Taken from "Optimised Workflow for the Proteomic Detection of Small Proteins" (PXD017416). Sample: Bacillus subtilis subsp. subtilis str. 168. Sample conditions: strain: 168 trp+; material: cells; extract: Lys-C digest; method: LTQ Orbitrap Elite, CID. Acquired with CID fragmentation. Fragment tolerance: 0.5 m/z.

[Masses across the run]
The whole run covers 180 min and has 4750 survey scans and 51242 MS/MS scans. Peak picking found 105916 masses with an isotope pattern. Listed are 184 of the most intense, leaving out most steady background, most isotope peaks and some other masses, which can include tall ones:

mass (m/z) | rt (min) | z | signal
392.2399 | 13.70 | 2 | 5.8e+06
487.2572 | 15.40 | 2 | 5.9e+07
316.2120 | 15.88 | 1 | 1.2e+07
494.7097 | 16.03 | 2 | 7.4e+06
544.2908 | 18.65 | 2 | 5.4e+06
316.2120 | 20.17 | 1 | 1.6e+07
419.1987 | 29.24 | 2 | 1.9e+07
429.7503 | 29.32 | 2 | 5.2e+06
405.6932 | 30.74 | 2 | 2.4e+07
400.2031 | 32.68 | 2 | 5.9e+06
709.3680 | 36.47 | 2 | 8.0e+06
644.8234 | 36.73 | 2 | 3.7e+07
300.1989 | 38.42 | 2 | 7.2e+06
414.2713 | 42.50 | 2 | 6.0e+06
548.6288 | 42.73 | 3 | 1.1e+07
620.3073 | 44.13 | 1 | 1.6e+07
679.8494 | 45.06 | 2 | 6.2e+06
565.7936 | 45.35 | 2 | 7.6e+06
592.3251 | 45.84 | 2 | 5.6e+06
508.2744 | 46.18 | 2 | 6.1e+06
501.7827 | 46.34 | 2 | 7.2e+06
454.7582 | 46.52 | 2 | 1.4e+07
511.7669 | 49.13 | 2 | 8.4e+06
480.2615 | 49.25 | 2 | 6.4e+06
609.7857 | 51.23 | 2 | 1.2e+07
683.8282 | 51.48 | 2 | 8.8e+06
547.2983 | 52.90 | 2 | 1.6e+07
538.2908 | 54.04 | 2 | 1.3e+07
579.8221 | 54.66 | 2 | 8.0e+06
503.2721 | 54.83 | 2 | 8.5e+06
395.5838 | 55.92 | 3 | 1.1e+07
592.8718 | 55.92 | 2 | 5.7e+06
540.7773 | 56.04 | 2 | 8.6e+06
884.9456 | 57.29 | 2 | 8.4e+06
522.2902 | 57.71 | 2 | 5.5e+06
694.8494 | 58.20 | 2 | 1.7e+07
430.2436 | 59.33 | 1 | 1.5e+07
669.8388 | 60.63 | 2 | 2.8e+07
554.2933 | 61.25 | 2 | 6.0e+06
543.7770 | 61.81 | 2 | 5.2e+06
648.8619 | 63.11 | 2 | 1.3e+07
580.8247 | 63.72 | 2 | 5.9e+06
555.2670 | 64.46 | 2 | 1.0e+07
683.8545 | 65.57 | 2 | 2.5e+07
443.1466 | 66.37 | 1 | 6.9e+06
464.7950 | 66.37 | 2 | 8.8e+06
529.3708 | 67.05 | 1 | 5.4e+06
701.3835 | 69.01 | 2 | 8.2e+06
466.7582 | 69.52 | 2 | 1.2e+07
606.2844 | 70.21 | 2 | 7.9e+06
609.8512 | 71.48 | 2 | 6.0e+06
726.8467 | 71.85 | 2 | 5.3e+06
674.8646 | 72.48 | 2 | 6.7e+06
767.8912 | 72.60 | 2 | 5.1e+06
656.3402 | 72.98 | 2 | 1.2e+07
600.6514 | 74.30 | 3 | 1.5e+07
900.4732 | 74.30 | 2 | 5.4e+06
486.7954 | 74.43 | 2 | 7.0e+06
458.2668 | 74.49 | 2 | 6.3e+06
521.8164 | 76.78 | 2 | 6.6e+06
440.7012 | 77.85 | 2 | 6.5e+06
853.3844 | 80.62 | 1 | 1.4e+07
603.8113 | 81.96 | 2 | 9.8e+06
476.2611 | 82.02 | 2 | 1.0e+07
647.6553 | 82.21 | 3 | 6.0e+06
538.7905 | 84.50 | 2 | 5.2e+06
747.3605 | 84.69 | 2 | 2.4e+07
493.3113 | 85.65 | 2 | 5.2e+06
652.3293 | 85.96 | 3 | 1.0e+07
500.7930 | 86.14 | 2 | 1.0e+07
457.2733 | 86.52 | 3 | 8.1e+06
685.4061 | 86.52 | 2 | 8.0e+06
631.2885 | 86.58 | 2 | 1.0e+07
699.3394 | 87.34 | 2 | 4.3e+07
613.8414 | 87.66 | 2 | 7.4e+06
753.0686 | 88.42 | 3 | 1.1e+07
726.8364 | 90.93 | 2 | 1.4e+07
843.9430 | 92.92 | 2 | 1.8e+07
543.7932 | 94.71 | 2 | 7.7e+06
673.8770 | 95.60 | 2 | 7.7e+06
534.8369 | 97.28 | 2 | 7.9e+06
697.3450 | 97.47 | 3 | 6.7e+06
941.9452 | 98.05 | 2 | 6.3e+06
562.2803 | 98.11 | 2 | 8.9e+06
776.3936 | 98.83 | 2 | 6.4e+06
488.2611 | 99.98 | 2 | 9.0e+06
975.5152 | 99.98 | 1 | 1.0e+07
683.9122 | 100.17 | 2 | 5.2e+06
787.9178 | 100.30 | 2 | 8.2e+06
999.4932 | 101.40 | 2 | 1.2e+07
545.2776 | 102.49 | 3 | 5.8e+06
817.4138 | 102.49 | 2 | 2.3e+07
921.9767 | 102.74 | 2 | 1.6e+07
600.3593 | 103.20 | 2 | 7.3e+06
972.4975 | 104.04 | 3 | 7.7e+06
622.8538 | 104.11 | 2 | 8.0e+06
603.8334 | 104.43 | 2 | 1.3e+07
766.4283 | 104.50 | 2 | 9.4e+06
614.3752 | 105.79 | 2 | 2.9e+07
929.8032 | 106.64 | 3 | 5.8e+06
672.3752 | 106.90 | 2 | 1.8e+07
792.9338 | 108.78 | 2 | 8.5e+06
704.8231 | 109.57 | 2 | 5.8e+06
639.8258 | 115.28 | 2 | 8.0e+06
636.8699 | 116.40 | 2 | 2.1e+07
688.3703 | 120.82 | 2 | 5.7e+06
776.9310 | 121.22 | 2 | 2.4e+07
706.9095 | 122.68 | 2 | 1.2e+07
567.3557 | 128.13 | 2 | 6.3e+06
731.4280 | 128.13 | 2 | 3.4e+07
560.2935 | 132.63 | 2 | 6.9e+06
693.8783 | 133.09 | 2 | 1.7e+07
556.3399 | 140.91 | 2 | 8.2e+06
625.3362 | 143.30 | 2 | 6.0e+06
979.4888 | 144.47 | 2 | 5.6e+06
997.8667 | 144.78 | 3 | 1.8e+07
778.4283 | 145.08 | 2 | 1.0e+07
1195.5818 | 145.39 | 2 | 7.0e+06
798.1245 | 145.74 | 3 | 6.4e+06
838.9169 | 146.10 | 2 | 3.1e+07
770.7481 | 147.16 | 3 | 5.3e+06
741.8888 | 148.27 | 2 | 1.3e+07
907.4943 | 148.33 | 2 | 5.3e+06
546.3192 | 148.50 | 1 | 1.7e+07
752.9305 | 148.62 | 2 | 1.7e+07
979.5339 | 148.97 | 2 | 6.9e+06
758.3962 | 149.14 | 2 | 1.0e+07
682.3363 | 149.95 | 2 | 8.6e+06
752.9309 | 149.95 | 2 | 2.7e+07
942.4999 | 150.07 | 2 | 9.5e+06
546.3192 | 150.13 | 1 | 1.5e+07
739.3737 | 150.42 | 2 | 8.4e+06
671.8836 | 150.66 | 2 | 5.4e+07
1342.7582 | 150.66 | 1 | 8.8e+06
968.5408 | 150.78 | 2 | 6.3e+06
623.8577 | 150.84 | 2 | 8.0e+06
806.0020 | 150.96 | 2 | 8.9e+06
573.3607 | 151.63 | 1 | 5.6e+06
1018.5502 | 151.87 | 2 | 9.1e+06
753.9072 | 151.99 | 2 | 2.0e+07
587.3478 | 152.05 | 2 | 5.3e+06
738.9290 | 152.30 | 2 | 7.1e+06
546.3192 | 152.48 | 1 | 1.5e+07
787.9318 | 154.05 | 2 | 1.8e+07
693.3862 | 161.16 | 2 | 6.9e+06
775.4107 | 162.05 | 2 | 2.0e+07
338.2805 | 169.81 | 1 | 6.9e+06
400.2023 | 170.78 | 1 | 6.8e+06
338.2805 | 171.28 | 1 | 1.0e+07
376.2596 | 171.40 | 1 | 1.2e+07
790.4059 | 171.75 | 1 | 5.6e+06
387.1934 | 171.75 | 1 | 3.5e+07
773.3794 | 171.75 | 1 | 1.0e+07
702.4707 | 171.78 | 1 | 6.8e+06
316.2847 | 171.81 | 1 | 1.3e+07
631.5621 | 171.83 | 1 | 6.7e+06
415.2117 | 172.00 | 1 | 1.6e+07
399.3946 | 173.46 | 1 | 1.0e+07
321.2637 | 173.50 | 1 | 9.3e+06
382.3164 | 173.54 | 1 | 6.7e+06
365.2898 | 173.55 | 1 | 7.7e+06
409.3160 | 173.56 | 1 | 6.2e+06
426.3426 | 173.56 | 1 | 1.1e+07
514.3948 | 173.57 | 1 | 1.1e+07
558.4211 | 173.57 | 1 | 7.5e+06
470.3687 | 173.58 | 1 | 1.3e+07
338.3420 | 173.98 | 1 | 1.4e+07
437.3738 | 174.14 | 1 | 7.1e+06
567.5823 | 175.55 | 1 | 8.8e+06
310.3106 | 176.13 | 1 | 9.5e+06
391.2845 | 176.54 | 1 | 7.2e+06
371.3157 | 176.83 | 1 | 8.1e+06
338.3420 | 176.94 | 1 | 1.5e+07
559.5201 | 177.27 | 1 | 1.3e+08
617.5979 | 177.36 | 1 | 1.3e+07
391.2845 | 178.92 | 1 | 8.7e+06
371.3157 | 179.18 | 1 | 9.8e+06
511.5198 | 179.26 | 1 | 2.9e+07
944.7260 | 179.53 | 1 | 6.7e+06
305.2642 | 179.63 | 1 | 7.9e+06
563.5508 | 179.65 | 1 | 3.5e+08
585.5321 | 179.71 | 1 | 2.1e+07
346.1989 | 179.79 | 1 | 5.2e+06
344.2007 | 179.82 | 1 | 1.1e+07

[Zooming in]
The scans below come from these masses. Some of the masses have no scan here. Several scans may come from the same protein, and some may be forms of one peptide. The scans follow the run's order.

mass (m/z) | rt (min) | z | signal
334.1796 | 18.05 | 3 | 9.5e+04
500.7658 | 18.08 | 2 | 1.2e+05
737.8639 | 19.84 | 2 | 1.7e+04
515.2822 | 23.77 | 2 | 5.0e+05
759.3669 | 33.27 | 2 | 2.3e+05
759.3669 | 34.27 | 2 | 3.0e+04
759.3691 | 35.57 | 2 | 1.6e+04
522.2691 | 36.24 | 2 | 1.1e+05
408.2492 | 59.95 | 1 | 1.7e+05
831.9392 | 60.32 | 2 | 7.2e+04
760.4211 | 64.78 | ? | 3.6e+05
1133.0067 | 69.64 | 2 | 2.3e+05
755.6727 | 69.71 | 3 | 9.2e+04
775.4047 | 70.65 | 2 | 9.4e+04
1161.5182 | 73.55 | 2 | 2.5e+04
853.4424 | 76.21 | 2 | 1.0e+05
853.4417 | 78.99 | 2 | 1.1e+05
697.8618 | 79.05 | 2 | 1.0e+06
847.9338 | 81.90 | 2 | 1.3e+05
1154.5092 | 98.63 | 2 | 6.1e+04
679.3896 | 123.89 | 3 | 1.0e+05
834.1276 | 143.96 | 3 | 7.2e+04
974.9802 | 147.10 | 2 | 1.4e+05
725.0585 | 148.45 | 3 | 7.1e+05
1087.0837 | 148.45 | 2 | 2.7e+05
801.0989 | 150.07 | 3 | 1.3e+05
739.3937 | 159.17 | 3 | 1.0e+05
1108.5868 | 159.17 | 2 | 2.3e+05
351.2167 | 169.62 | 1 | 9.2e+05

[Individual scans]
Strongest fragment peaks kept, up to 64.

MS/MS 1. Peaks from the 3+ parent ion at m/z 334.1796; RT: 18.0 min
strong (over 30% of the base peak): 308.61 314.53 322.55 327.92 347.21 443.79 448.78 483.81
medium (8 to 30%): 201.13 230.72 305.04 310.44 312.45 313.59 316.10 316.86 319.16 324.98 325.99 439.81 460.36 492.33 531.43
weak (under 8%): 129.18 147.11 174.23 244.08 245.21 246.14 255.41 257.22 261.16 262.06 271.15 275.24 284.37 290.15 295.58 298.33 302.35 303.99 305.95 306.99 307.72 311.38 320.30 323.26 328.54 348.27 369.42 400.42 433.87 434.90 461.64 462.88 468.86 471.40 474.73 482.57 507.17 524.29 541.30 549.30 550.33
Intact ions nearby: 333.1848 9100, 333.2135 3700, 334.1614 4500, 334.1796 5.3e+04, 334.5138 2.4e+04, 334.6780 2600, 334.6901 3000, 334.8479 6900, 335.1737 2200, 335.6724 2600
Likeliest peptide: NSHMALTVK 99%
From: Cell wall-associated protease (wprA, P54423)
Peak identities: {"y(1)+": 147.11, "y(4)++": 230.72, "y(2)+": 246.14, "b(6)++": 327.92, "y(3)+": 347.21, "y(8)++": 443.79, "y(4)+": 460.36, "y(5)+": 531.43, "b(5)+": 541.30}

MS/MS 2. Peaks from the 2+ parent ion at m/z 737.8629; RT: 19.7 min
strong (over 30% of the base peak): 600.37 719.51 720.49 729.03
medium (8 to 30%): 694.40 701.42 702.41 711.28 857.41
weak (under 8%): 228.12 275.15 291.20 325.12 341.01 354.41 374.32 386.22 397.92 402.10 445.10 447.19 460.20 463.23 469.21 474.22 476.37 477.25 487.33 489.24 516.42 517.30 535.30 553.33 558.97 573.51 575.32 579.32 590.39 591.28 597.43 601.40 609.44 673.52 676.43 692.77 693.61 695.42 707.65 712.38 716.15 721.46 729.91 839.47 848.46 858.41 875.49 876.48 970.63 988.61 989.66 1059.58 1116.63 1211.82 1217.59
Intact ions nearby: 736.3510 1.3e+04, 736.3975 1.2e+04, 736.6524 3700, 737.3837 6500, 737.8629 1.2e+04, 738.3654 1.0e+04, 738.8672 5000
Likeliest peptide: EQTGAMKEPEQVK 99%
From: Cell wall-associated protease (wprA, P54423)
Peak identities: {"y(2)-H2O+": 228.12, "y(3)+": 374.32, "b(5)-H2O+": 469.21, "b(5)+": 487.33, "y(5)+": 600.37, "y(6)-H2O+": 711.28, "precursor-H2O++": 729.03, "y(7)-H2O+": 839.47, "y(7)+ or b(8)-H2O+": 857.41, "b(8)+": 875.49, "b(8)+ 13C": 876.48, "y(8)-H2O+": 970.63, "y(8)+": 988.61, "y(9)+": 1059.58, "y(10)+": 1116.63, "y(11)+": 1217.59}

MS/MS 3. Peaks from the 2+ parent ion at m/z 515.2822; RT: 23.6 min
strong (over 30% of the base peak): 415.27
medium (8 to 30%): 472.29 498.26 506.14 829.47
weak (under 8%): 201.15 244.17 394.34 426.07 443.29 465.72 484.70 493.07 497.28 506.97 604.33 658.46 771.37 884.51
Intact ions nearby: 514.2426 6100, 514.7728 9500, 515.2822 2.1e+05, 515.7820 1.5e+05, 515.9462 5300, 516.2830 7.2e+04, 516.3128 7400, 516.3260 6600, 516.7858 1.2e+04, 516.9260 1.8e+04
Likeliest peptide: VTPGATDIQK 90%
From: Cell wall-associated protease (wprA, P54423)
Peak identities: {"b(2)+": 201.15, "y(8)++": 415.27, "precursor-H2O++": 506.14, "y(6)-NH3+": 658.46, "y(8)+": 829.47}

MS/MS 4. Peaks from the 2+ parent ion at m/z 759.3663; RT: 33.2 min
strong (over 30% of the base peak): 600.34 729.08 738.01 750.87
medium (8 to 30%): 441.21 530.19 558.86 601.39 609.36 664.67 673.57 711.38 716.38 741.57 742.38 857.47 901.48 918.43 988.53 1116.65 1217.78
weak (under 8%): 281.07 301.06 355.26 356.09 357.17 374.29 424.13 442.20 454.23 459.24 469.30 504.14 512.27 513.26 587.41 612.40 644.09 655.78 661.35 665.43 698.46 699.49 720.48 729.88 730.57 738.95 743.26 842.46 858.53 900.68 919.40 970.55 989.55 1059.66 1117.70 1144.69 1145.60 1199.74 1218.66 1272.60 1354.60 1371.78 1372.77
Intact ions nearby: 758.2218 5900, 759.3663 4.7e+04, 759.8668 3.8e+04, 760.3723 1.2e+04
Compared with scan 2, the neutral mass is about 43.01 Da heavier. Recurring here: that scan's y(3)+, y(5)+, y(8)+, y(9)+, y(10)+ and y(11)+. Moved by the same mass: that scan's b(5)+ to 530.19, b(8)+ to 918.43.
Likeliest peptide: [Carbamyl]-EQTGAMKEPEQVK 85%
From: Cell wall-associated protease (wprA, P54423)
Peak identities: {"b(2)+": 301.06, "y(3)+": 374.29, "b(4)-H2O+": 441.21, "b(4)+": 459.24, "b(5)-H2O+": 512.27, "b(5)-NH3+": 513.26, "b(5)+": 530.19, "y(10)++": 558.86, "y(5)+": 600.34, "y(5)+ 13C": 601.39, "y(11)++": 609.36, "b(6)+": 661.35, "y(12)++": 673.57, "y(6)-H2O+": 711.38, "y(7)+": 857.47, "y(7)+ 13C": 858.53, "b(8)-NH3+": 901.48, "b(8)+": 918.43, "b(8)+ 13C": 919.40, "y(8)-H2O+": 970.55, "y(8)+": 988.53, "y(8)+ 13C": 989.55, "y(9)+": 1059.66, "y(10)+": 1116.65, "y(10)+ 13C": 1117.70, "y(11)+": 1217.78, "y(11)+ 13C": 1218.66, "b(11)+": 1272.60, "b(12)-NH3+": 1354.60, "b(12)+": 1371.78, "b(12)+ 13C": 1372.77}

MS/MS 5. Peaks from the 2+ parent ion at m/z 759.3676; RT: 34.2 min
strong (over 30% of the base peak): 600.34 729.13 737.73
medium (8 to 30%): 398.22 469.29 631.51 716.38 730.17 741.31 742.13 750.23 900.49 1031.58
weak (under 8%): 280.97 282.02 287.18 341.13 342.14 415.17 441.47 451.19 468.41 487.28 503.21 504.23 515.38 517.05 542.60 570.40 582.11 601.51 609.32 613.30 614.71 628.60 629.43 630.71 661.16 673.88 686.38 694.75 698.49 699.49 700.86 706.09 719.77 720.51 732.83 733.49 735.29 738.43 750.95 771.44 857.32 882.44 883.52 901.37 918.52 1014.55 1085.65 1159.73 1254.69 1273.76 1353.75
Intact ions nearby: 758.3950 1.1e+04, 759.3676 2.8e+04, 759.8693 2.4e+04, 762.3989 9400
Likeliest peptide: no peptide assigned

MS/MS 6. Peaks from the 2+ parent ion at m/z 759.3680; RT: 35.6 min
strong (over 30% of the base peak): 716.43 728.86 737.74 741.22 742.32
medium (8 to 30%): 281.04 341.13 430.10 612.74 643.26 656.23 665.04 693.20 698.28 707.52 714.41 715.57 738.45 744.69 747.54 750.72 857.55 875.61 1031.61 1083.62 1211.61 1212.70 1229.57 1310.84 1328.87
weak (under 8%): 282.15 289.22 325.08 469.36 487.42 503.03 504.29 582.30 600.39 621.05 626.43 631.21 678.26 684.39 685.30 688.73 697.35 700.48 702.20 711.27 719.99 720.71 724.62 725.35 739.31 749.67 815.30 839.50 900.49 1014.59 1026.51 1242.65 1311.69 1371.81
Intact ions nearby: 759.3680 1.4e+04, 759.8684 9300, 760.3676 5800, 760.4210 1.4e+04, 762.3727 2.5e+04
Likeliest peptide: unknown

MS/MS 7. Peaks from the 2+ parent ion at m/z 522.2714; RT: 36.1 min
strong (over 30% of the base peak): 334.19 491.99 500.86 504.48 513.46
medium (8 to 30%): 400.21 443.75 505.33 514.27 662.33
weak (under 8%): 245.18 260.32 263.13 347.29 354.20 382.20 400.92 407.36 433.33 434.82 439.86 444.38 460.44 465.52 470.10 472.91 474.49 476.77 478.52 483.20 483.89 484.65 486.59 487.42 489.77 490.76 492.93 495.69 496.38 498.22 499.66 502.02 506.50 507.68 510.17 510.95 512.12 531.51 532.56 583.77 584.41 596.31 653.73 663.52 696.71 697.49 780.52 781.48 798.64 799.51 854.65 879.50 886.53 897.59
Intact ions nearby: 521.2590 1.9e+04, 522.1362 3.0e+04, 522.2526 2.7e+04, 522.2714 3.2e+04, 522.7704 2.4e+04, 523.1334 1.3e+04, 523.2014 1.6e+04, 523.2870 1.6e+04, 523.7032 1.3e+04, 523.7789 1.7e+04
Against scan 1, this peptide measures about 43.01 Da heavier. Recurring here: that scan's y(3)+, y(4)+, y(5)+ and y(8)++. Moved by the same mass: that scan's b(5)+ to 584.41.
Likeliest peptide: [Carbamyl]-NSHMALTVK 85%
From: Cell wall-associated protease (wprA, P54423)
Peak identities: {"b(2)+": 245.18, "y(3)+": 347.29, "a(3)+": 354.20, "b(3)+": 382.20, "y(8)++": 443.75, "y(4)+": 460.44, "precursor-H2O++": 513.46, "y(5)+": 531.51, "y(5)+ 13C": 532.56, "b(5)+": 584.41, "y(6)+": 662.33, "y(6)+ 13C": 663.52, "b(6)+": 697.49, "b(7)-H2O+": 780.52, "y(7)+": 799.51, "b(8)-H2O+": 879.50, "y(8)+": 886.53, "b(8)+": 897.59}

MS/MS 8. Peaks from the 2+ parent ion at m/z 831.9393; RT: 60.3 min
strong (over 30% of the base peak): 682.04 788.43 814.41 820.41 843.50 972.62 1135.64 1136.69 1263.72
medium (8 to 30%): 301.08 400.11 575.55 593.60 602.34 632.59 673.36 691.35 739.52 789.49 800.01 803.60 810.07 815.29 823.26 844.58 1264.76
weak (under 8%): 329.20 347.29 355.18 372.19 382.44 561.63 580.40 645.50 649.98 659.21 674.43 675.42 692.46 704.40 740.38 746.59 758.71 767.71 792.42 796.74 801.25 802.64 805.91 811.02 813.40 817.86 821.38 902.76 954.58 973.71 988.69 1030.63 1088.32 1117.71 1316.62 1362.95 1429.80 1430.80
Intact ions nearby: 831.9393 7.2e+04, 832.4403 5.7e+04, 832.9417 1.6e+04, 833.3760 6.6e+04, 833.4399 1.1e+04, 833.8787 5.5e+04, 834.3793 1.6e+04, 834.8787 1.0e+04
Likeliest peptide: NADVKYEPANTLLSK 99%
From: Cell wall-associated protease (wprA, P54423)
Peak identities: {"b(3)+": 301.08, "y(3)-H2O+": 329.20, "y(3)+": 347.29, "a(4)+": 372.19, "b(4)+": 400.11, "b(11)++": 602.34, "y(11)++": 632.59, "b(6)-H2O+": 673.36, "y(6)+": 675.42, "y(12)++": 682.04, "b(6)+": 691.35, "y(13)++": 739.52, "y(7)+": 746.59, "a(7)+": 792.42, "b(7)+": 820.41, "b(7)+ 13C": 821.38, "precursor-H2O++": 823.26, "y(8)+": 843.50, "y(8)+ 13C": 844.58, "y(9)-H2O+": 954.58, "y(9)+": 972.62, "y(9)+ 13C": 973.71, "y(10)-H2O+": 1117.71, "y(10)+": 1135.64, "y(10)+ 13C": 1136.69, "y(11)+": 1263.72, "y(11)+ 13C": 1264.76, "b(12)+": 1316.62, "b(13)+": 1429.80, "b(13)+ 13C": 1430.80}

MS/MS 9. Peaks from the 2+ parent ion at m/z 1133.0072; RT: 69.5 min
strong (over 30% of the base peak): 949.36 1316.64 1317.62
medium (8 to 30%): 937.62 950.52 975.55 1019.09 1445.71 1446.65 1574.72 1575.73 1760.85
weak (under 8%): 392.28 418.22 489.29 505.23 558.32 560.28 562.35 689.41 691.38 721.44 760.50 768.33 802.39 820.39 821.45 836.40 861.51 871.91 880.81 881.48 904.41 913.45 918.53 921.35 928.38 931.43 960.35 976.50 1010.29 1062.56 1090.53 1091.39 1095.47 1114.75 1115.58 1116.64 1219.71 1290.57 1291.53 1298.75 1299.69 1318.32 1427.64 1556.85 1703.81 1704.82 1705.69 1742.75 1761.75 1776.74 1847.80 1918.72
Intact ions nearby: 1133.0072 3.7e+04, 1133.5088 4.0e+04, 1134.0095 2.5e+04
Likeliest peptide: VEYLGEEEPEDGGTAEAAAEAK 99%
From: Cell wall-associated protease (wprA, P54423)
Peak identities: {"b(3)+": 392.28, "y(4)+": 418.22, "y(5)+": 489.29, "b(4)+": 505.23, "y(6)+": 560.28, "b(5)+": 562.35, "y(7)+": 689.41, "b(6)+": 691.38, "y(8)+": 760.50, "b(7)-H2O+": 802.39, "b(7)+": 820.39, "b(7)+ 13C": 821.45, "y(9)+": 861.51, "y(18)++": 880.81, "y(10)+": 918.53, "a(8)+": 921.35, "b(8)-H2O+": 931.43, "y(19)++": 937.62, "b(8)+": 949.36, "b(8)+ 13C": 950.52, "y(11)+": 975.55, "y(11)+ 13C": 976.50, "y(20)++": 1019.09, "y(12)+": 1090.53, "y(12)+ 13C": 1091.39, "y(13)+": 1219.71, "b(11)+": 1290.57, "b(11)+ 13C": 1291.53, "y(14)-H2O+": 1298.75, "y(14)+": 1316.64, "y(14)+ 13C": 1317.62, "y(15)-H2O+": 1427.64, "y(15)+": 1445.71, "y(15)+ 13C": 1446.65, "y(16)+": 1574.72, "y(16)+ 13C": 1575.73, "y(17)+": 1703.81, "y(17)+ 13C": 1704.82, "b(16)+": 1705.69, "y(18)-H2O+": 1742.75, "y(18)+": 1760.85, "y(18)+ 13C": 1761.75, "b(17)+": 1776.74, "b(18)+": 1847.80, "b(19)+": 1918.72}

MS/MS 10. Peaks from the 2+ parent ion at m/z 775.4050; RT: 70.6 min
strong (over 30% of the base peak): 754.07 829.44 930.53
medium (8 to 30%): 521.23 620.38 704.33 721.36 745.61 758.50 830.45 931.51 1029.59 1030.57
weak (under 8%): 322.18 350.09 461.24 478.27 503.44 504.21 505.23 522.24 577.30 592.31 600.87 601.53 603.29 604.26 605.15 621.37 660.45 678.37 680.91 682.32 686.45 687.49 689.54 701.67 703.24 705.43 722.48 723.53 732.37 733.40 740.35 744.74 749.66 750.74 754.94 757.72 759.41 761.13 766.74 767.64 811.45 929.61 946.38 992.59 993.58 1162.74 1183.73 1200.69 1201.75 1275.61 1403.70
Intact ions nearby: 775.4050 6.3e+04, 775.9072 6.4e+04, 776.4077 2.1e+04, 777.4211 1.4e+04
Likeliest peptide: WYK[Carbamyl]VTPGATDIQK 90%
From: Cell wall-associated protease (wprA, P54423)
Peak identities: {"a(2)+": 322.18, "b(2)+": 350.09, "b(3)-NH3+": 504.21, "b(3)-NH3+ 13C": 505.23, "b(3)+": 521.23, "b(3)+ 13C": 522.24, "a(4)+": 592.31, "y(11)++": 600.87, "b(4)-NH3+": 603.29, "y(5)+": 604.26, "y(5)+ 13C": 605.15, "b(4)+": 620.38, "b(4)+ 13C": 621.37, "y(12)++": 682.32, "b(5)-H2O+": 703.24, "b(5)-NH3+": 704.33, "b(5)-NH3+ 13C": 705.43, "b(5)+": 721.36, "b(5)+ 13C": 722.48, "y(7)+": 732.37, "y(7)+ 13C": 733.40, "y(8)-H2O+": 811.45, "y(8)+": 829.44, "y(8)+ 13C": 830.45, "y(9)+": 930.53, "y(9)+ 13C": 931.51, "y(10)+": 1029.59, "y(10)+ 13C": 1030.57, "y(11)+": 1200.69, "y(11)+ 13C": 1201.75, "b(11)+": 1275.61, "b(12)+": 1403.70}

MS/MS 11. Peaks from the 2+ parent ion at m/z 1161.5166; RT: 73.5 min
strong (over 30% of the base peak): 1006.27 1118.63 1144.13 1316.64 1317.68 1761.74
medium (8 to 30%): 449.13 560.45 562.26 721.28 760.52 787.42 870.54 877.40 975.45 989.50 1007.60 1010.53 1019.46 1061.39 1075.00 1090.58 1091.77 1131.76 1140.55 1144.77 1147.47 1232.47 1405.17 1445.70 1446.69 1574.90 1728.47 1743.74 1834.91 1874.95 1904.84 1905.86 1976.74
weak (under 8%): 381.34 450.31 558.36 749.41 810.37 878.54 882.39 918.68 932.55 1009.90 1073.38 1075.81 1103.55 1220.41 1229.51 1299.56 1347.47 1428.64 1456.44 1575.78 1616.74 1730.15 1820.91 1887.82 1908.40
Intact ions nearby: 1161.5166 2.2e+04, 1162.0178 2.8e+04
Relative to scan 9, the neutral mass is about 57.02 Da heavier. The peaks in common include that scan's y(6)+, y(8)+, y(10)+, y(11)+, y(12)+, y(14)+, y(15)+ and y(16)+. Moved by the same mass: scan 9's b(3)+ to 449.13, b(4)+ to 562.26, b(7)+ to 877.40, b(8)+ to 1006.27, b(11)+ to 1347.47.
Likeliest peptide: [Carbamidomethyl]-VEYLGEEEPEDGGTAEAAAEAK 70%
From: Cell wall-associated protease (wprA, P54423), if the peptide is right
Peak identities: {"b(3)+": 449.13, "y(6)+": 560.45, "b(4)+": 562.26, "y(8)+": 760.52, "b(7)+": 877.40, "b(7)+ 13C": 878.54, "y(10)+": 918.68, "y(11)+": 975.45, "b(8)-NH3+": 989.50, "b(8)+": 1006.27, "y(20)-H2O++": 1009.90, "y(12)-NH3+": 1073.38, "y(12)+": 1090.58, "b(9)+": 1103.55, "b(10)+": 1232.47, "y(14)-NH3+": 1299.56, "y(14)+": 1316.64, "b(11)+": 1347.47, "y(15)-NH3+": 1428.64, "y(15)+": 1445.70, "y(15)+ 13C": 1446.69, "y(16)+": 1574.90, "y(16)+ 13C": 1575.78, "b(15)-NH3+": 1616.74, "y(18)-NH3+": 1743.74, "b(18)-NH3+": 1887.82, "b(18)+": 1904.84}

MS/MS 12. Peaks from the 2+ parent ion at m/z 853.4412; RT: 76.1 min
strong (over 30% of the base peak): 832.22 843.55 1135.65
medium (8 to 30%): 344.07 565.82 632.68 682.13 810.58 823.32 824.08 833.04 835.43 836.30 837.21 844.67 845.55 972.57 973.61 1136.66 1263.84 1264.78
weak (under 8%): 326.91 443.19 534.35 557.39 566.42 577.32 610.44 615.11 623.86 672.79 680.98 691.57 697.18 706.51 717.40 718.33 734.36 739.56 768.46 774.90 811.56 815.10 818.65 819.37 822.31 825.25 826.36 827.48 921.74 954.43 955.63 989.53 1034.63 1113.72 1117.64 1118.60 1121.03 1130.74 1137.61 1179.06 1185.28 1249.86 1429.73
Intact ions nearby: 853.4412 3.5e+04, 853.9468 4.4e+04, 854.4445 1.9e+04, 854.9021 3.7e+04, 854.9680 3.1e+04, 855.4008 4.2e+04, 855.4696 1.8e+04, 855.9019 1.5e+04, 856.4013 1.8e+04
Relative to scan 8, the neutral mass is about 43.00 Da heavier. Shared peaks include scan 8's y(8)+, y(9)+, y(10)+, y(11)+, y(11)++, y(12)++ and y(13)++. Moved by the same mass: scan 8's b(3)+ to 344.07, b(4)+ to 443.19, b(6)+ to 734.36.
Likeliest peptide: [Carbamyl]-NADVKYEPANTLLSK 85%
From: Cell wall-associated protease (wprA, P54423)
Peak identities: {"b(3)+": 344.07, "b(4)+": 443.19, "y(11)++": 632.68, "y(12)++": 682.13, "a(6)+": 706.51, "b(6)-NH3+": 717.40, "b(6)+": 734.36, "y(13)++": 739.56, "a(7)+": 835.43, "y(8)+": 843.55, "y(9)+": 972.57, "y(9)+ 13C": 973.61, "y(10)+": 1135.65, "y(10)+ 13C": 1136.66, "y(11)+": 1263.84, "y(11)+ 13C": 1264.78}

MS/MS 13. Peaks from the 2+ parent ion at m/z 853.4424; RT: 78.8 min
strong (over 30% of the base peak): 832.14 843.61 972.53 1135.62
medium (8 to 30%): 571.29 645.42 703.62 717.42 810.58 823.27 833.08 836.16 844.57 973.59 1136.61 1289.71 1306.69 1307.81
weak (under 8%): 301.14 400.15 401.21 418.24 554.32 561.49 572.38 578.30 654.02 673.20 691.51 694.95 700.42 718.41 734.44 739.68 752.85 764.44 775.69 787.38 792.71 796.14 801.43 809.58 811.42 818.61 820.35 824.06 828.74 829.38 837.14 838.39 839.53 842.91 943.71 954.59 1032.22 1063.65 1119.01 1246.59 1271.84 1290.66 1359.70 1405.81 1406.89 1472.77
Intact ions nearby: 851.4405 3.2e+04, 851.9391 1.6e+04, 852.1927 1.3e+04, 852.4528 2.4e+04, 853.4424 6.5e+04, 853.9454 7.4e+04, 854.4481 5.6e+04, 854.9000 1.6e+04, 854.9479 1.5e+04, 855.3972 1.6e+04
Same precursor as scan 12, but 3 min later. A modification may sit on another residue here, which would move the fragments between the two sites. The peaks in common include scan 12's b(6)+, y(8)+, y(9)+ and y(10)+.
Likeliest peptide: NADVK[Carbamyl]YEPANTLLSK 90%
From: Cell wall-associated protease (wprA, P54423)
Peak identities: {"b(3)+": 301.14, "b(4)+": 400.15, "b(5)-NH3+": 554.32, "y(5)+": 561.49, "b(5)+": 571.29, "b(5)+ 13C": 572.38, "y(11)++": 654.02, "y(12)++": 703.62, "b(6)-NH3+": 717.42, "b(6)-NH3+ 13C": 718.41, "b(6)+": 734.44, "y(8)+": 843.61, "y(9)-H2O+": 954.59, "y(9)+": 972.53, "y(9)+ 13C": 973.59, "y(10)+": 1135.62, "y(10)+ 13C": 1136.61, "b(11)+": 1246.59, "y(11)-NH3+": 1289.71, "y(11)-NH3+ 13C": 1290.66, "y(11)+": 1306.69, "y(11)+ 13C": 1307.81, "b(12)+": 1359.70, "y(12)+": 1405.81, "b(13)+": 1472.77}

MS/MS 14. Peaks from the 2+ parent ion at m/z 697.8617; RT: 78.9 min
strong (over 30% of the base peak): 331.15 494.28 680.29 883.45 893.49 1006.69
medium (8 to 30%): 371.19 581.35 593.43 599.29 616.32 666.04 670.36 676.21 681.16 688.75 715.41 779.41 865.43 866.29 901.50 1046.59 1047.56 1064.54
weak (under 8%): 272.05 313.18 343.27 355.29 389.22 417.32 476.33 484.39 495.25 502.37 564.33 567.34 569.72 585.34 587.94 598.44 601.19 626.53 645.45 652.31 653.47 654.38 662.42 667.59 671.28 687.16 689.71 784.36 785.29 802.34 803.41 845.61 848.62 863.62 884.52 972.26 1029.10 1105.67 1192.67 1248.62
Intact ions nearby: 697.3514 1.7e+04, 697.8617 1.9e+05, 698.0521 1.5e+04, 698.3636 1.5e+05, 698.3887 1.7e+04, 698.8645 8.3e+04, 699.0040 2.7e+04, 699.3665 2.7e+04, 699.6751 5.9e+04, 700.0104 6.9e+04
Likeliest peptide: SDSVLNVSVYPSK 99%
From: Cell wall-associated protease (wprA, P54423)
Peak identities: {"b(3)-H2O+": 272.05, "y(3)-H2O+": 313.18, "y(3)+": 331.15, "b(4)-H2O+": 371.19, "b(4)+": 389.22, "y(4)-H2O+": 476.33, "b(5)-H2O+": 484.39, "y(4)+": 494.28, "y(4)+ 13C": 495.25, "b(5)+": 502.37, "y(5)+": 593.43, "b(6)-H2O+": 598.44, "b(6)-NH3+": 599.29, "b(6)+": 616.32, "y(12)++": 654.38, "y(6)-H2O+": 662.42, "y(6)+": 680.29, "y(6)+ 13C": 681.16, "precursor-H2O++": 688.75, "b(7)+": 715.41, "y(7)+": 779.41, "b(8)-H2O+": 784.36, "b(8)+": 802.34, "b(9)-H2O+": 883.45, "y(8)+": 893.49, "b(9)+": 901.50, "y(9)+": 1006.69, "b(10)-H2O+": 1046.59, "b(10)+": 1064.54, "y(10)+": 1105.67, "y(11)+": 1192.67, "b(12)+": 1248.62}

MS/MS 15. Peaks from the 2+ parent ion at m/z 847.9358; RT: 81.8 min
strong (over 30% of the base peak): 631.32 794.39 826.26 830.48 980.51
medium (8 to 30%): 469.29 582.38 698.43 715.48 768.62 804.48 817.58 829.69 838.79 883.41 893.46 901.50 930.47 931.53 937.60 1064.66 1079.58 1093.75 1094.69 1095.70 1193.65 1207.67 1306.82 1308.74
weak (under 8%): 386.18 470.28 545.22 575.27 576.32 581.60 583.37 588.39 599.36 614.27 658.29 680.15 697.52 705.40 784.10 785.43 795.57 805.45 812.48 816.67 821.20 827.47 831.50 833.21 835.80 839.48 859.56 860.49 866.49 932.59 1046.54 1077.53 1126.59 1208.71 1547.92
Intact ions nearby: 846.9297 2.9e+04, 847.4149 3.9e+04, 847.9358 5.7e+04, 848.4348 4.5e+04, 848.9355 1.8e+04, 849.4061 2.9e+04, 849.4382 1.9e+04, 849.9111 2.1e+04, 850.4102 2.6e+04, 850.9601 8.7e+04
Against scan 14, the neutral mass is about 300.15 Da heavier. The peaks in common include scan 14's b(7)+, b(9)+ and b(10)+. Moved by the same mass: that scan's y(3)+ to 631.32 (y(5)+ here), y(4)+ to 794.39 (y(6)+ here), y(5)+ to 893.46 (y(7)+ here), y(6)+ to 980.51 (y(8)+ here), y(7)+ to 1079.58 (y(9)+ here).
Likeliest peptide: SDSVLNVSVYPSK[Carbamyl]EK 75% or SDSVLNVSVYPSKEK[Carbamyl] 10%
The site of the modification is ambiguous.
From: Cell wall-associated protease (wprA, P54423)
Peak identities, taking the likeliest candidate: {"b(6)-NH3+": 599.36, "y(5)-NH3+": 614.27, "y(5)+": 631.32, "b(7)-NH3+": 698.43, "b(7)+": 715.48, "b(8)-NH3+": 785.43, "y(6)+": 794.39, "y(6)+ 13C": 795.57, "y(14)++": 804.48, "precursor-H2O++": 838.79, "b(9)-H2O+": 883.41, "y(7)+": 893.46, "b(9)+": 901.50, "y(8)+": 980.51, "b(10)-H2O+": 1046.54, "b(10)+": 1064.66, "y(9)+": 1079.58, "y(10)+": 1193.65, "y(11)+": 1306.82}

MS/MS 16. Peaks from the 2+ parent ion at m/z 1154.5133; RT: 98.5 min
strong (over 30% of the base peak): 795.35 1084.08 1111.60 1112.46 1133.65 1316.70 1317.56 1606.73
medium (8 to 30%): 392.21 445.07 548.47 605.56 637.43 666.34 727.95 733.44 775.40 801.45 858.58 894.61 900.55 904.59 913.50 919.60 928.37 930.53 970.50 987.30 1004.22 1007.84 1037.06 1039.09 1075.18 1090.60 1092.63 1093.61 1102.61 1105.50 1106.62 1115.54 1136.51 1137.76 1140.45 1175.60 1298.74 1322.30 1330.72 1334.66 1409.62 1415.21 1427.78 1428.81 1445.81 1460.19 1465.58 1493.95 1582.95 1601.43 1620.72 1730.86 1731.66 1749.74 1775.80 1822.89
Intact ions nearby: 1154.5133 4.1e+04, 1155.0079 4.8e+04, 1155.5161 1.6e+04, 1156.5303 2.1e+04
Likeliest peptide: [Carbamyl]-VEYLGEEEPEDGGTAEAAAEAK 35%
From: Cell wall-associated protease (wprA, P54423), if the peptide is right
Peak identities: {"b(4)+": 548.47, "b(5)+": 605.56, "y(10)-H2O+": 900.55, "y(12)+": 1090.60, "y(14)-H2O+": 1298.74, "y(14)+": 1316.70, "y(15)-H2O+": 1427.78, "y(15)-NH3+": 1428.81, "y(15)+": 1445.81, "b(16)-H2O+": 1730.86}

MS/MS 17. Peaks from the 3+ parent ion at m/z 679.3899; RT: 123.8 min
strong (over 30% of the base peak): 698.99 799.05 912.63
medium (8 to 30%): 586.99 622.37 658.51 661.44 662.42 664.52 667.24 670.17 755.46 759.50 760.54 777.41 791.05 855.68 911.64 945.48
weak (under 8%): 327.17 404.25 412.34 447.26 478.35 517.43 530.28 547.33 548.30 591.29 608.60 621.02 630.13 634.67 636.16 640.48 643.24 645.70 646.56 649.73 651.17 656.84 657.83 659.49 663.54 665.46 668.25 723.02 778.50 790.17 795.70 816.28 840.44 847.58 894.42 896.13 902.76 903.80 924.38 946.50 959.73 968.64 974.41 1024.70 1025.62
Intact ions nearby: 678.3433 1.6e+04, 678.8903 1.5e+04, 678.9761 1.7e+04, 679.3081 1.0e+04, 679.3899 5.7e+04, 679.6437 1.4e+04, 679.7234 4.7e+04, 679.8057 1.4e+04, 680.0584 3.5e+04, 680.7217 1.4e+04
Likeliest peptide: VINLSLGGGYSRVLEFALK 99%
From: Cell wall-associated protease (wprA, P54423)
Peak identities: {"b(3)+": 327.17, "y(4)+": 478.35, "b(6)-H2O+": 622.37, "b(6)+": 640.48, "y(12)-H2O++": 661.44, "y(12)++": 670.17, "y(13)++": 698.99, "y(14)++": 755.46, "y(15)++": 799.05, "y(16)++": 855.68, "y(17)++": 912.63, "b(18)++": 945.48, "b(10)+": 974.41}

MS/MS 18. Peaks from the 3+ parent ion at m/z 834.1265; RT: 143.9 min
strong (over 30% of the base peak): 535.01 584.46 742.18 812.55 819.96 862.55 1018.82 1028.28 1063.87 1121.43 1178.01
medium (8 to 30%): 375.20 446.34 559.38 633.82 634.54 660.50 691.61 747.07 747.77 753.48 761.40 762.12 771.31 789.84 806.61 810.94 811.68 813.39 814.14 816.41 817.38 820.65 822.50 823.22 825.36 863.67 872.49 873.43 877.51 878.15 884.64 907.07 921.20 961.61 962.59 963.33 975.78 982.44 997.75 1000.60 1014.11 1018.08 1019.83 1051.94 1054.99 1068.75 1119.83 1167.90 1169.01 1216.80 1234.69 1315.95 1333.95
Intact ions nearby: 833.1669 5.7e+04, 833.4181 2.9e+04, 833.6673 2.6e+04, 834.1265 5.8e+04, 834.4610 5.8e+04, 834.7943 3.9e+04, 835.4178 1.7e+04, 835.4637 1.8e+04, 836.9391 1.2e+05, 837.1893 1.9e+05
Likeliest peptide: [Carbamyl]-RKLNDTLIAVVDTGVDSTLADLK 45% or RK[Carbamyl]LNDTLIAVVDTGVDSTLADLK 30%
The site of the modification is ambiguous.
From: Cell wall-associated protease (wprA, P54423), if the peptide is right
Peak identities, taking the likeliest candidate: {"y(3)+": 375.20, "y(4)+": 446.34, "b(9)++": 535.01, "y(5)+": 559.38, "b(10)++": 584.46, "y(6)+": 660.50, "b(12)++": 691.61, "b(13)++": 742.18, "b(6)-H2O+": 753.48, "b(15)++": 819.96, "y(8)+": 862.55, "y(8)+ 13C": 863.67, "b(16)++": 877.51, "b(7)+": 884.64, "b(17)++": 921.20, "y(9)+": 961.61, "y(9)+ 13C": 962.59, "b(8)+": 997.75, "y(10)-H2O+": 1000.60, "b(19)++": 1028.28, "b(20)++": 1063.87, "b(9)+": 1068.75, "b(21)++": 1121.43, "b(10)+": 1167.90, "b(22)++": 1178.01, "y(12)+": 1234.69}

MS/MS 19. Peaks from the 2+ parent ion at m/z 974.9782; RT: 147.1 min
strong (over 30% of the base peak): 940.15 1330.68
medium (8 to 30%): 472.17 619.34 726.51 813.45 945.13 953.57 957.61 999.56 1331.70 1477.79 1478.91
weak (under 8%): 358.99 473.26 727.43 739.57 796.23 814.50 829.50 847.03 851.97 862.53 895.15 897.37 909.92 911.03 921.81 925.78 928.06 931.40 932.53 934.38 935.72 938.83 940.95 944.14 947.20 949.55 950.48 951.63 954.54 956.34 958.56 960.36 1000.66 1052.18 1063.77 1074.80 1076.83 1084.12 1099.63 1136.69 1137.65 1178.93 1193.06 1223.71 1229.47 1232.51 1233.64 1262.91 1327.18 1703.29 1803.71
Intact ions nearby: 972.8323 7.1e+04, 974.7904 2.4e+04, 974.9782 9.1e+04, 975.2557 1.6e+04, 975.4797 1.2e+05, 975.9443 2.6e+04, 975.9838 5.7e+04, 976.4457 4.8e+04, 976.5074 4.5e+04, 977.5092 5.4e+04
Likeliest peptide: [Carbamyl]-SEVIFPYAWSGPYYVK 85%
From: Cell wall-associated protease (wprA, P54423)
Peak identities: {"b(4)+": 472.17, "b(4)+ 13C": 473.26, "b(5)+": 619.34, "y(6)+": 726.51, "y(6)+ 13C": 727.43, "y(12)++": 739.57, "y(7)+": 813.45, "y(7)+ 13C": 814.50, "b(8)+": 950.48, "b(8)+ 13C": 951.63, "y(8)+": 999.56, "y(8)+ 13C": 1000.66, "b(9)+": 1136.69, "b(9)+ 13C": 1137.65, "b(10)+": 1223.71, "y(10)+": 1233.64, "y(11)+": 1330.68, "y(11)+ 13C": 1331.70, "y(12)+": 1477.79, "y(12)+ 13C": 1478.91}

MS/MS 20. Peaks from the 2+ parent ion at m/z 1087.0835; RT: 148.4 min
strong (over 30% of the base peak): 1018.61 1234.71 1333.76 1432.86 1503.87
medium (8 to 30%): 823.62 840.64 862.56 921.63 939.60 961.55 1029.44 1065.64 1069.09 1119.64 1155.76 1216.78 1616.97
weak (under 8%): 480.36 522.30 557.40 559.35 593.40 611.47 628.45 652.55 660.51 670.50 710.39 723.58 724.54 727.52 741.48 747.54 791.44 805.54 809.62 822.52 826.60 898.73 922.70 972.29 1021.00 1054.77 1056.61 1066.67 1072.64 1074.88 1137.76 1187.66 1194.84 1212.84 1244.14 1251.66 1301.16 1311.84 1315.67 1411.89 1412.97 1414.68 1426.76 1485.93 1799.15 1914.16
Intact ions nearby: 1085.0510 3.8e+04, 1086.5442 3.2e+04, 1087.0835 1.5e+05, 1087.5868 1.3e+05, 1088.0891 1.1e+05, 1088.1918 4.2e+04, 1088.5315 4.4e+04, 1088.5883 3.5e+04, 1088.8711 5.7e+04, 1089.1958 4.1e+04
Likeliest peptide: LNDTLIAVVDTGVDSTLADLK 99%
From: Cell wall-associated protease (wprA, P54423)
Peak identities: {"b(5)+": 557.40, "y(5)+": 559.35, "b(6)-H2O+": 652.55, "y(6)+": 660.51, "b(6)+": 670.50, "b(7)-H2O+": 723.58, "b(7)-NH3+": 724.54, "b(7)+": 741.48, "y(7)+": 747.54, "b(8)-H2O+": 822.52, "b(8)-NH3+": 823.62, "b(8)+": 840.64, "y(8)+": 862.56, "b(9)-H2O+": 921.63, "b(9)+": 939.60, "y(9)+": 961.55, "y(10)+": 1018.61, "b(10)+": 1054.77, "y(11)+": 1119.64, "b(11)-H2O+": 1137.76, "b(11)+": 1155.76, "b(12)-H2O+": 1194.84, "b(12)+": 1212.84, "y(12)-H2O+": 1216.78, "y(12)+": 1234.71, "b(13)+": 1311.84, "y(13)-H2O+": 1315.67, "y(13)+": 1333.76, "b(14)+": 1426.76, "y(14)+": 1432.86, "y(15)+": 1503.87, "y(16)+": 1616.97, "b(18)+": 1799.15, "b(19)+": 1914.16}

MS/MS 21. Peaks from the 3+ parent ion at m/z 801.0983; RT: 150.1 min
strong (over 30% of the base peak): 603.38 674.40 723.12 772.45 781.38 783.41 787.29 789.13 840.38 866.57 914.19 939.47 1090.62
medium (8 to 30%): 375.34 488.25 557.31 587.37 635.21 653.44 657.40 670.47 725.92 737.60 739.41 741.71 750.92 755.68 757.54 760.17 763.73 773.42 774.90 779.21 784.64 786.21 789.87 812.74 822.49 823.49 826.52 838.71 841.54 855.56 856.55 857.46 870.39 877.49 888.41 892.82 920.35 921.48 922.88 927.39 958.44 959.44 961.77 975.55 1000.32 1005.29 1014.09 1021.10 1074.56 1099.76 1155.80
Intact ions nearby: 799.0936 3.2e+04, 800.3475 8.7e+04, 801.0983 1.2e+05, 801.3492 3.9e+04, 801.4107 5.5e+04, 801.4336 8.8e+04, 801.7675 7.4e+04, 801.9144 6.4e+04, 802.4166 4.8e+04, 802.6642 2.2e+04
Against scan 20, this peptide measures about 228.12 Da heavier. The peaks in common include that scan's b(5)+, b(6)+, b(8)+, b(9)+ and b(11)+. Shifted by that mass: scan 20's y(5)+ to 787.29 (y(7)+ here), y(6)+ to 888.41 (y(8)+ here), y(7)+ to 975.55 (y(9)+ here), y(8)+ to 1090.62 (y(10)+ here).
Likeliest peptide: LNDTLIAVVDTGVDSTLADLK[Carbamyl]GK 90%
From: Cell wall-associated protease (wprA, P54423)
Peak identities: {"y(3)+": 375.34, "y(4)+": 488.25, "b(5)+": 557.31, "y(5)+": 603.38, "b(6)-NH3+ or y(19)+++": 653.44, "y(6)-NH3+": 657.40, "b(6)+": 670.47, "y(6)+": 674.40, "b(15)++": 757.54, "y(15)++": 781.38, "y(7)+": 787.29, "b(8)-NH3+": 823.49, "b(8)+": 840.38, "b(8)+ 13C": 841.54, "y(17)++": 866.57, "y(8)+": 888.41, "b(9)-H2O+": 921.48, "b(9)+": 939.47, "y(9)+": 975.55, "b(20)++": 1014.09, "y(10)+": 1090.62, "b(21)++": 1099.76, "b(11)+": 1155.80}

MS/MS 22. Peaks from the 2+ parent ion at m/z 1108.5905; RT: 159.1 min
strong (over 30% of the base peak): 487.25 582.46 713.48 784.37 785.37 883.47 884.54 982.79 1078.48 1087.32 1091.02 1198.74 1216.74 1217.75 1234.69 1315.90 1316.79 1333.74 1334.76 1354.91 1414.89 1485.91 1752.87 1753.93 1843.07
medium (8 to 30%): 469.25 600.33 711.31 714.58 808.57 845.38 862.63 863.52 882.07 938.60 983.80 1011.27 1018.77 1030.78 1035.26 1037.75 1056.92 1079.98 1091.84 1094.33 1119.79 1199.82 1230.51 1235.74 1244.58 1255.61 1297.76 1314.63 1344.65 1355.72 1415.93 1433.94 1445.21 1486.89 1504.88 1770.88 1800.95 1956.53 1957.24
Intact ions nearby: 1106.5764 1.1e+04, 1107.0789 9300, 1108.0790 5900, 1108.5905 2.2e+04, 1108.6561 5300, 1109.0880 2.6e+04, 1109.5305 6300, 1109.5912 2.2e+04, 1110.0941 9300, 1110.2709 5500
Compared with scan 20, this peptide measures about 43.01 Da heavier. The peaks in common include scan 20's y(8)+, y(10)+, y(11)+, y(12)+ and y(13)+. Shifted by that mass: that scan's b(5)+ to 600.33, b(6)+ to 713.48, b(7)+ to 784.37, b(8)+ to 883.47, b(9)+ to 982.79.
Likeliest peptide: [Carbamyl]-LNDTLIAVVDTGVDSTLADLK 90%
From: Cell wall-associated protease (wprA, P54423)
Peak identities: {"b(4)-H2O+": 469.25, "b(4)+": 487.25, "b(5)+": 600.33, "b(6)+": 713.48, "b(6)+ 13C": 714.58, "b(7)+": 784.37, "b(7)+ 13C": 785.37, "y(8)+": 862.63, "b(8)+": 883.47, "b(8)+ 13C": 884.54, "b(9)+": 982.79, "b(9)+ 13C": 983.80, "y(10)+": 1018.77, "y(20)++": 1030.78, "y(11)+": 1119.79, "b(11)+": 1198.74, "b(11)+ 13C": 1199.82, "y(12)+": 1234.69, "y(12)+ 13C": 1235.74, "b(12)+": 1255.61, "y(13)+": 1333.74, "y(13)+ 13C": 1334.76, "b(13)+": 1354.91, "b(13)+ 13C": 1355.72, "b(17)+": 1770.88}

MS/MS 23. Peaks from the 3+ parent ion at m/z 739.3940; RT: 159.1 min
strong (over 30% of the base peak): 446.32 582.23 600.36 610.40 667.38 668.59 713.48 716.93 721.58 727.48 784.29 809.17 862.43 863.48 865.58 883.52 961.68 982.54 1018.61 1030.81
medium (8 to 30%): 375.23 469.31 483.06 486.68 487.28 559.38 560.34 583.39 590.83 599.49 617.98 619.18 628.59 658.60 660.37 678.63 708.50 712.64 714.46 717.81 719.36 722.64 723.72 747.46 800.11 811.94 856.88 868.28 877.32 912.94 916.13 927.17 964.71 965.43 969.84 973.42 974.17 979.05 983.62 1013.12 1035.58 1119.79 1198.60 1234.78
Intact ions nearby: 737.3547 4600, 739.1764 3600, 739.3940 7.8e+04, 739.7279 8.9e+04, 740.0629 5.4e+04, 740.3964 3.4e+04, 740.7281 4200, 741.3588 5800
Same neutral mass as scan 22, in a different charge state and at about the same time. Shared peaks include that scan's b(6)+, b(8)+, b(9)+, b(11)+, y(8)+, y(10)+, y(12)+ and y(20)++.
Likeliest peptide: [Carbamyl]-LNDTLIAVVDTGVDSTLADLK 80%
From: Cell wall-associated protease (wprA, P54423), if the peptide is right
Peak identities: {"y(3)+": 375.23, "y(4)+": 446.32, "b(4)-H2O+": 469.31, "b(4)+": 487.28, "y(5)+": 559.38, "b(11)-H2O++": 590.83, "b(5)+": 600.36, "y(12)++": 617.98, "b(12)++": 628.59, "y(6)+": 660.37, "y(13)++": 667.38, "b(6)+": 713.48, "b(6)+ 13C": 714.46, "y(14)++": 716.93, "y(7)+": 747.46, "y(16)-H2O++": 800.11, "y(16)++": 809.17, "y(8)+": 862.43, "y(8)+ 13C": 863.48, "y(17)++": 865.58, "b(8)+": 883.52, "y(18)++": 916.13, "y(9)+": 961.68, "y(19)++": 973.42, "b(19)++": 979.05, "b(9)+": 982.54, "b(9)+ 13C": 983.62, "y(10)+": 1018.61, "y(20)++": 1030.81, "b(20)++": 1035.58, "b(11)+": 1198.60, "y(12)+": 1234.78}

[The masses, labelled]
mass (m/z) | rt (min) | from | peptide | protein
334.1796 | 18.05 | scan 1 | NSHMALTVK | wprA
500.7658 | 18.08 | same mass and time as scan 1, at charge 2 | NSHMALTVK | wprA
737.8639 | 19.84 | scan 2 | EQTGAMKEPEQVK | wprA
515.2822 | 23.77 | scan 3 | VTPGATDIQK | wprA
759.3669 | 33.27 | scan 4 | [Carbamyl]-EQTGAMKEPEQVK | wprA
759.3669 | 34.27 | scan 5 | unassigned | -
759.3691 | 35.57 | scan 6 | unassigned | -
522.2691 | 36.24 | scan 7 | [Carbamyl]-NSHMALTVK | wprA
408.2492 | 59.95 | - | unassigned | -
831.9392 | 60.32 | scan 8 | NADVKYEPANTLLSK | wprA
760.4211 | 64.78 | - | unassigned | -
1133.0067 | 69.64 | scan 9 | VEYLGEEEPEDGGTAEAAAEAK | wprA
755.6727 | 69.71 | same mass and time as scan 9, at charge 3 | VEYLGEEEPEDGGTAEAAAEAK | wprA
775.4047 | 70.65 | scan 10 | WYK[Carbamyl]VTPGATDIQK | wprA
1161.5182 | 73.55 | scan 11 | [Carbamidomethyl]-VEYLGEEEPEDGGTAEAAAEAK (uncertain) | wprA, if the peptide is right
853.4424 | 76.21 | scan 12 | [Carbamyl]-NADVKYEPANTLLSK | wprA
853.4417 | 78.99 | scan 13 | NADVK[Carbamyl]YEPANTLLSK | wprA
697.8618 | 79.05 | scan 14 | SDSVLNVSVYPSK | wprA
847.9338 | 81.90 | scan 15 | SDSVLNVSVYPSK[Carbamyl]EK (site uncertain) | wprA
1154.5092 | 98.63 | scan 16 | [Carbamyl]-VEYLGEEEPEDGGTAEAAAEAK (only a guess) | wprA, if the peptide is right
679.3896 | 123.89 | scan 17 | VINLSLGGGYSRVLEFALK | wprA
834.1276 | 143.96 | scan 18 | [Carbamyl]-RKLNDTLIAVVDTGVDSTLADLK (only a guess) | wprA, if the peptide is right
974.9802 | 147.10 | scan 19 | [Carbamyl]-SEVIFPYAWSGPYYVK | wprA
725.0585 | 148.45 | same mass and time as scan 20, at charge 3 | LNDTLIAVVDTGVDSTLADLK | wprA
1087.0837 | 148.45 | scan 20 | LNDTLIAVVDTGVDSTLADLK | wprA
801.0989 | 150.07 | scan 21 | LNDTLIAVVDTGVDSTLADLK[Carbamyl]GK | wprA
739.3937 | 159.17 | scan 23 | [Carbamyl]-LNDTLIAVVDTGVDSTLADLK (uncertain) | wprA, if the peptide is right
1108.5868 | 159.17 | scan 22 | [Carbamyl]-LNDTLIAVVDTGVDSTLADLK | wprA
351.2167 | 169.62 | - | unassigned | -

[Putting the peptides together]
- Scans 1, 2, 3, 4, 7, 8, 9, 10, 12, 13, 14, 15, 17, 19, 20, 21 and 22: 12 peptides of Cell wall-associated protease (wprA, P54423). These scans cover residues 46-95, 115-152, 436-450, 453-475 and 555-573 of its 894 residues. Scans 11, 16, 18 and 23 may belong here too.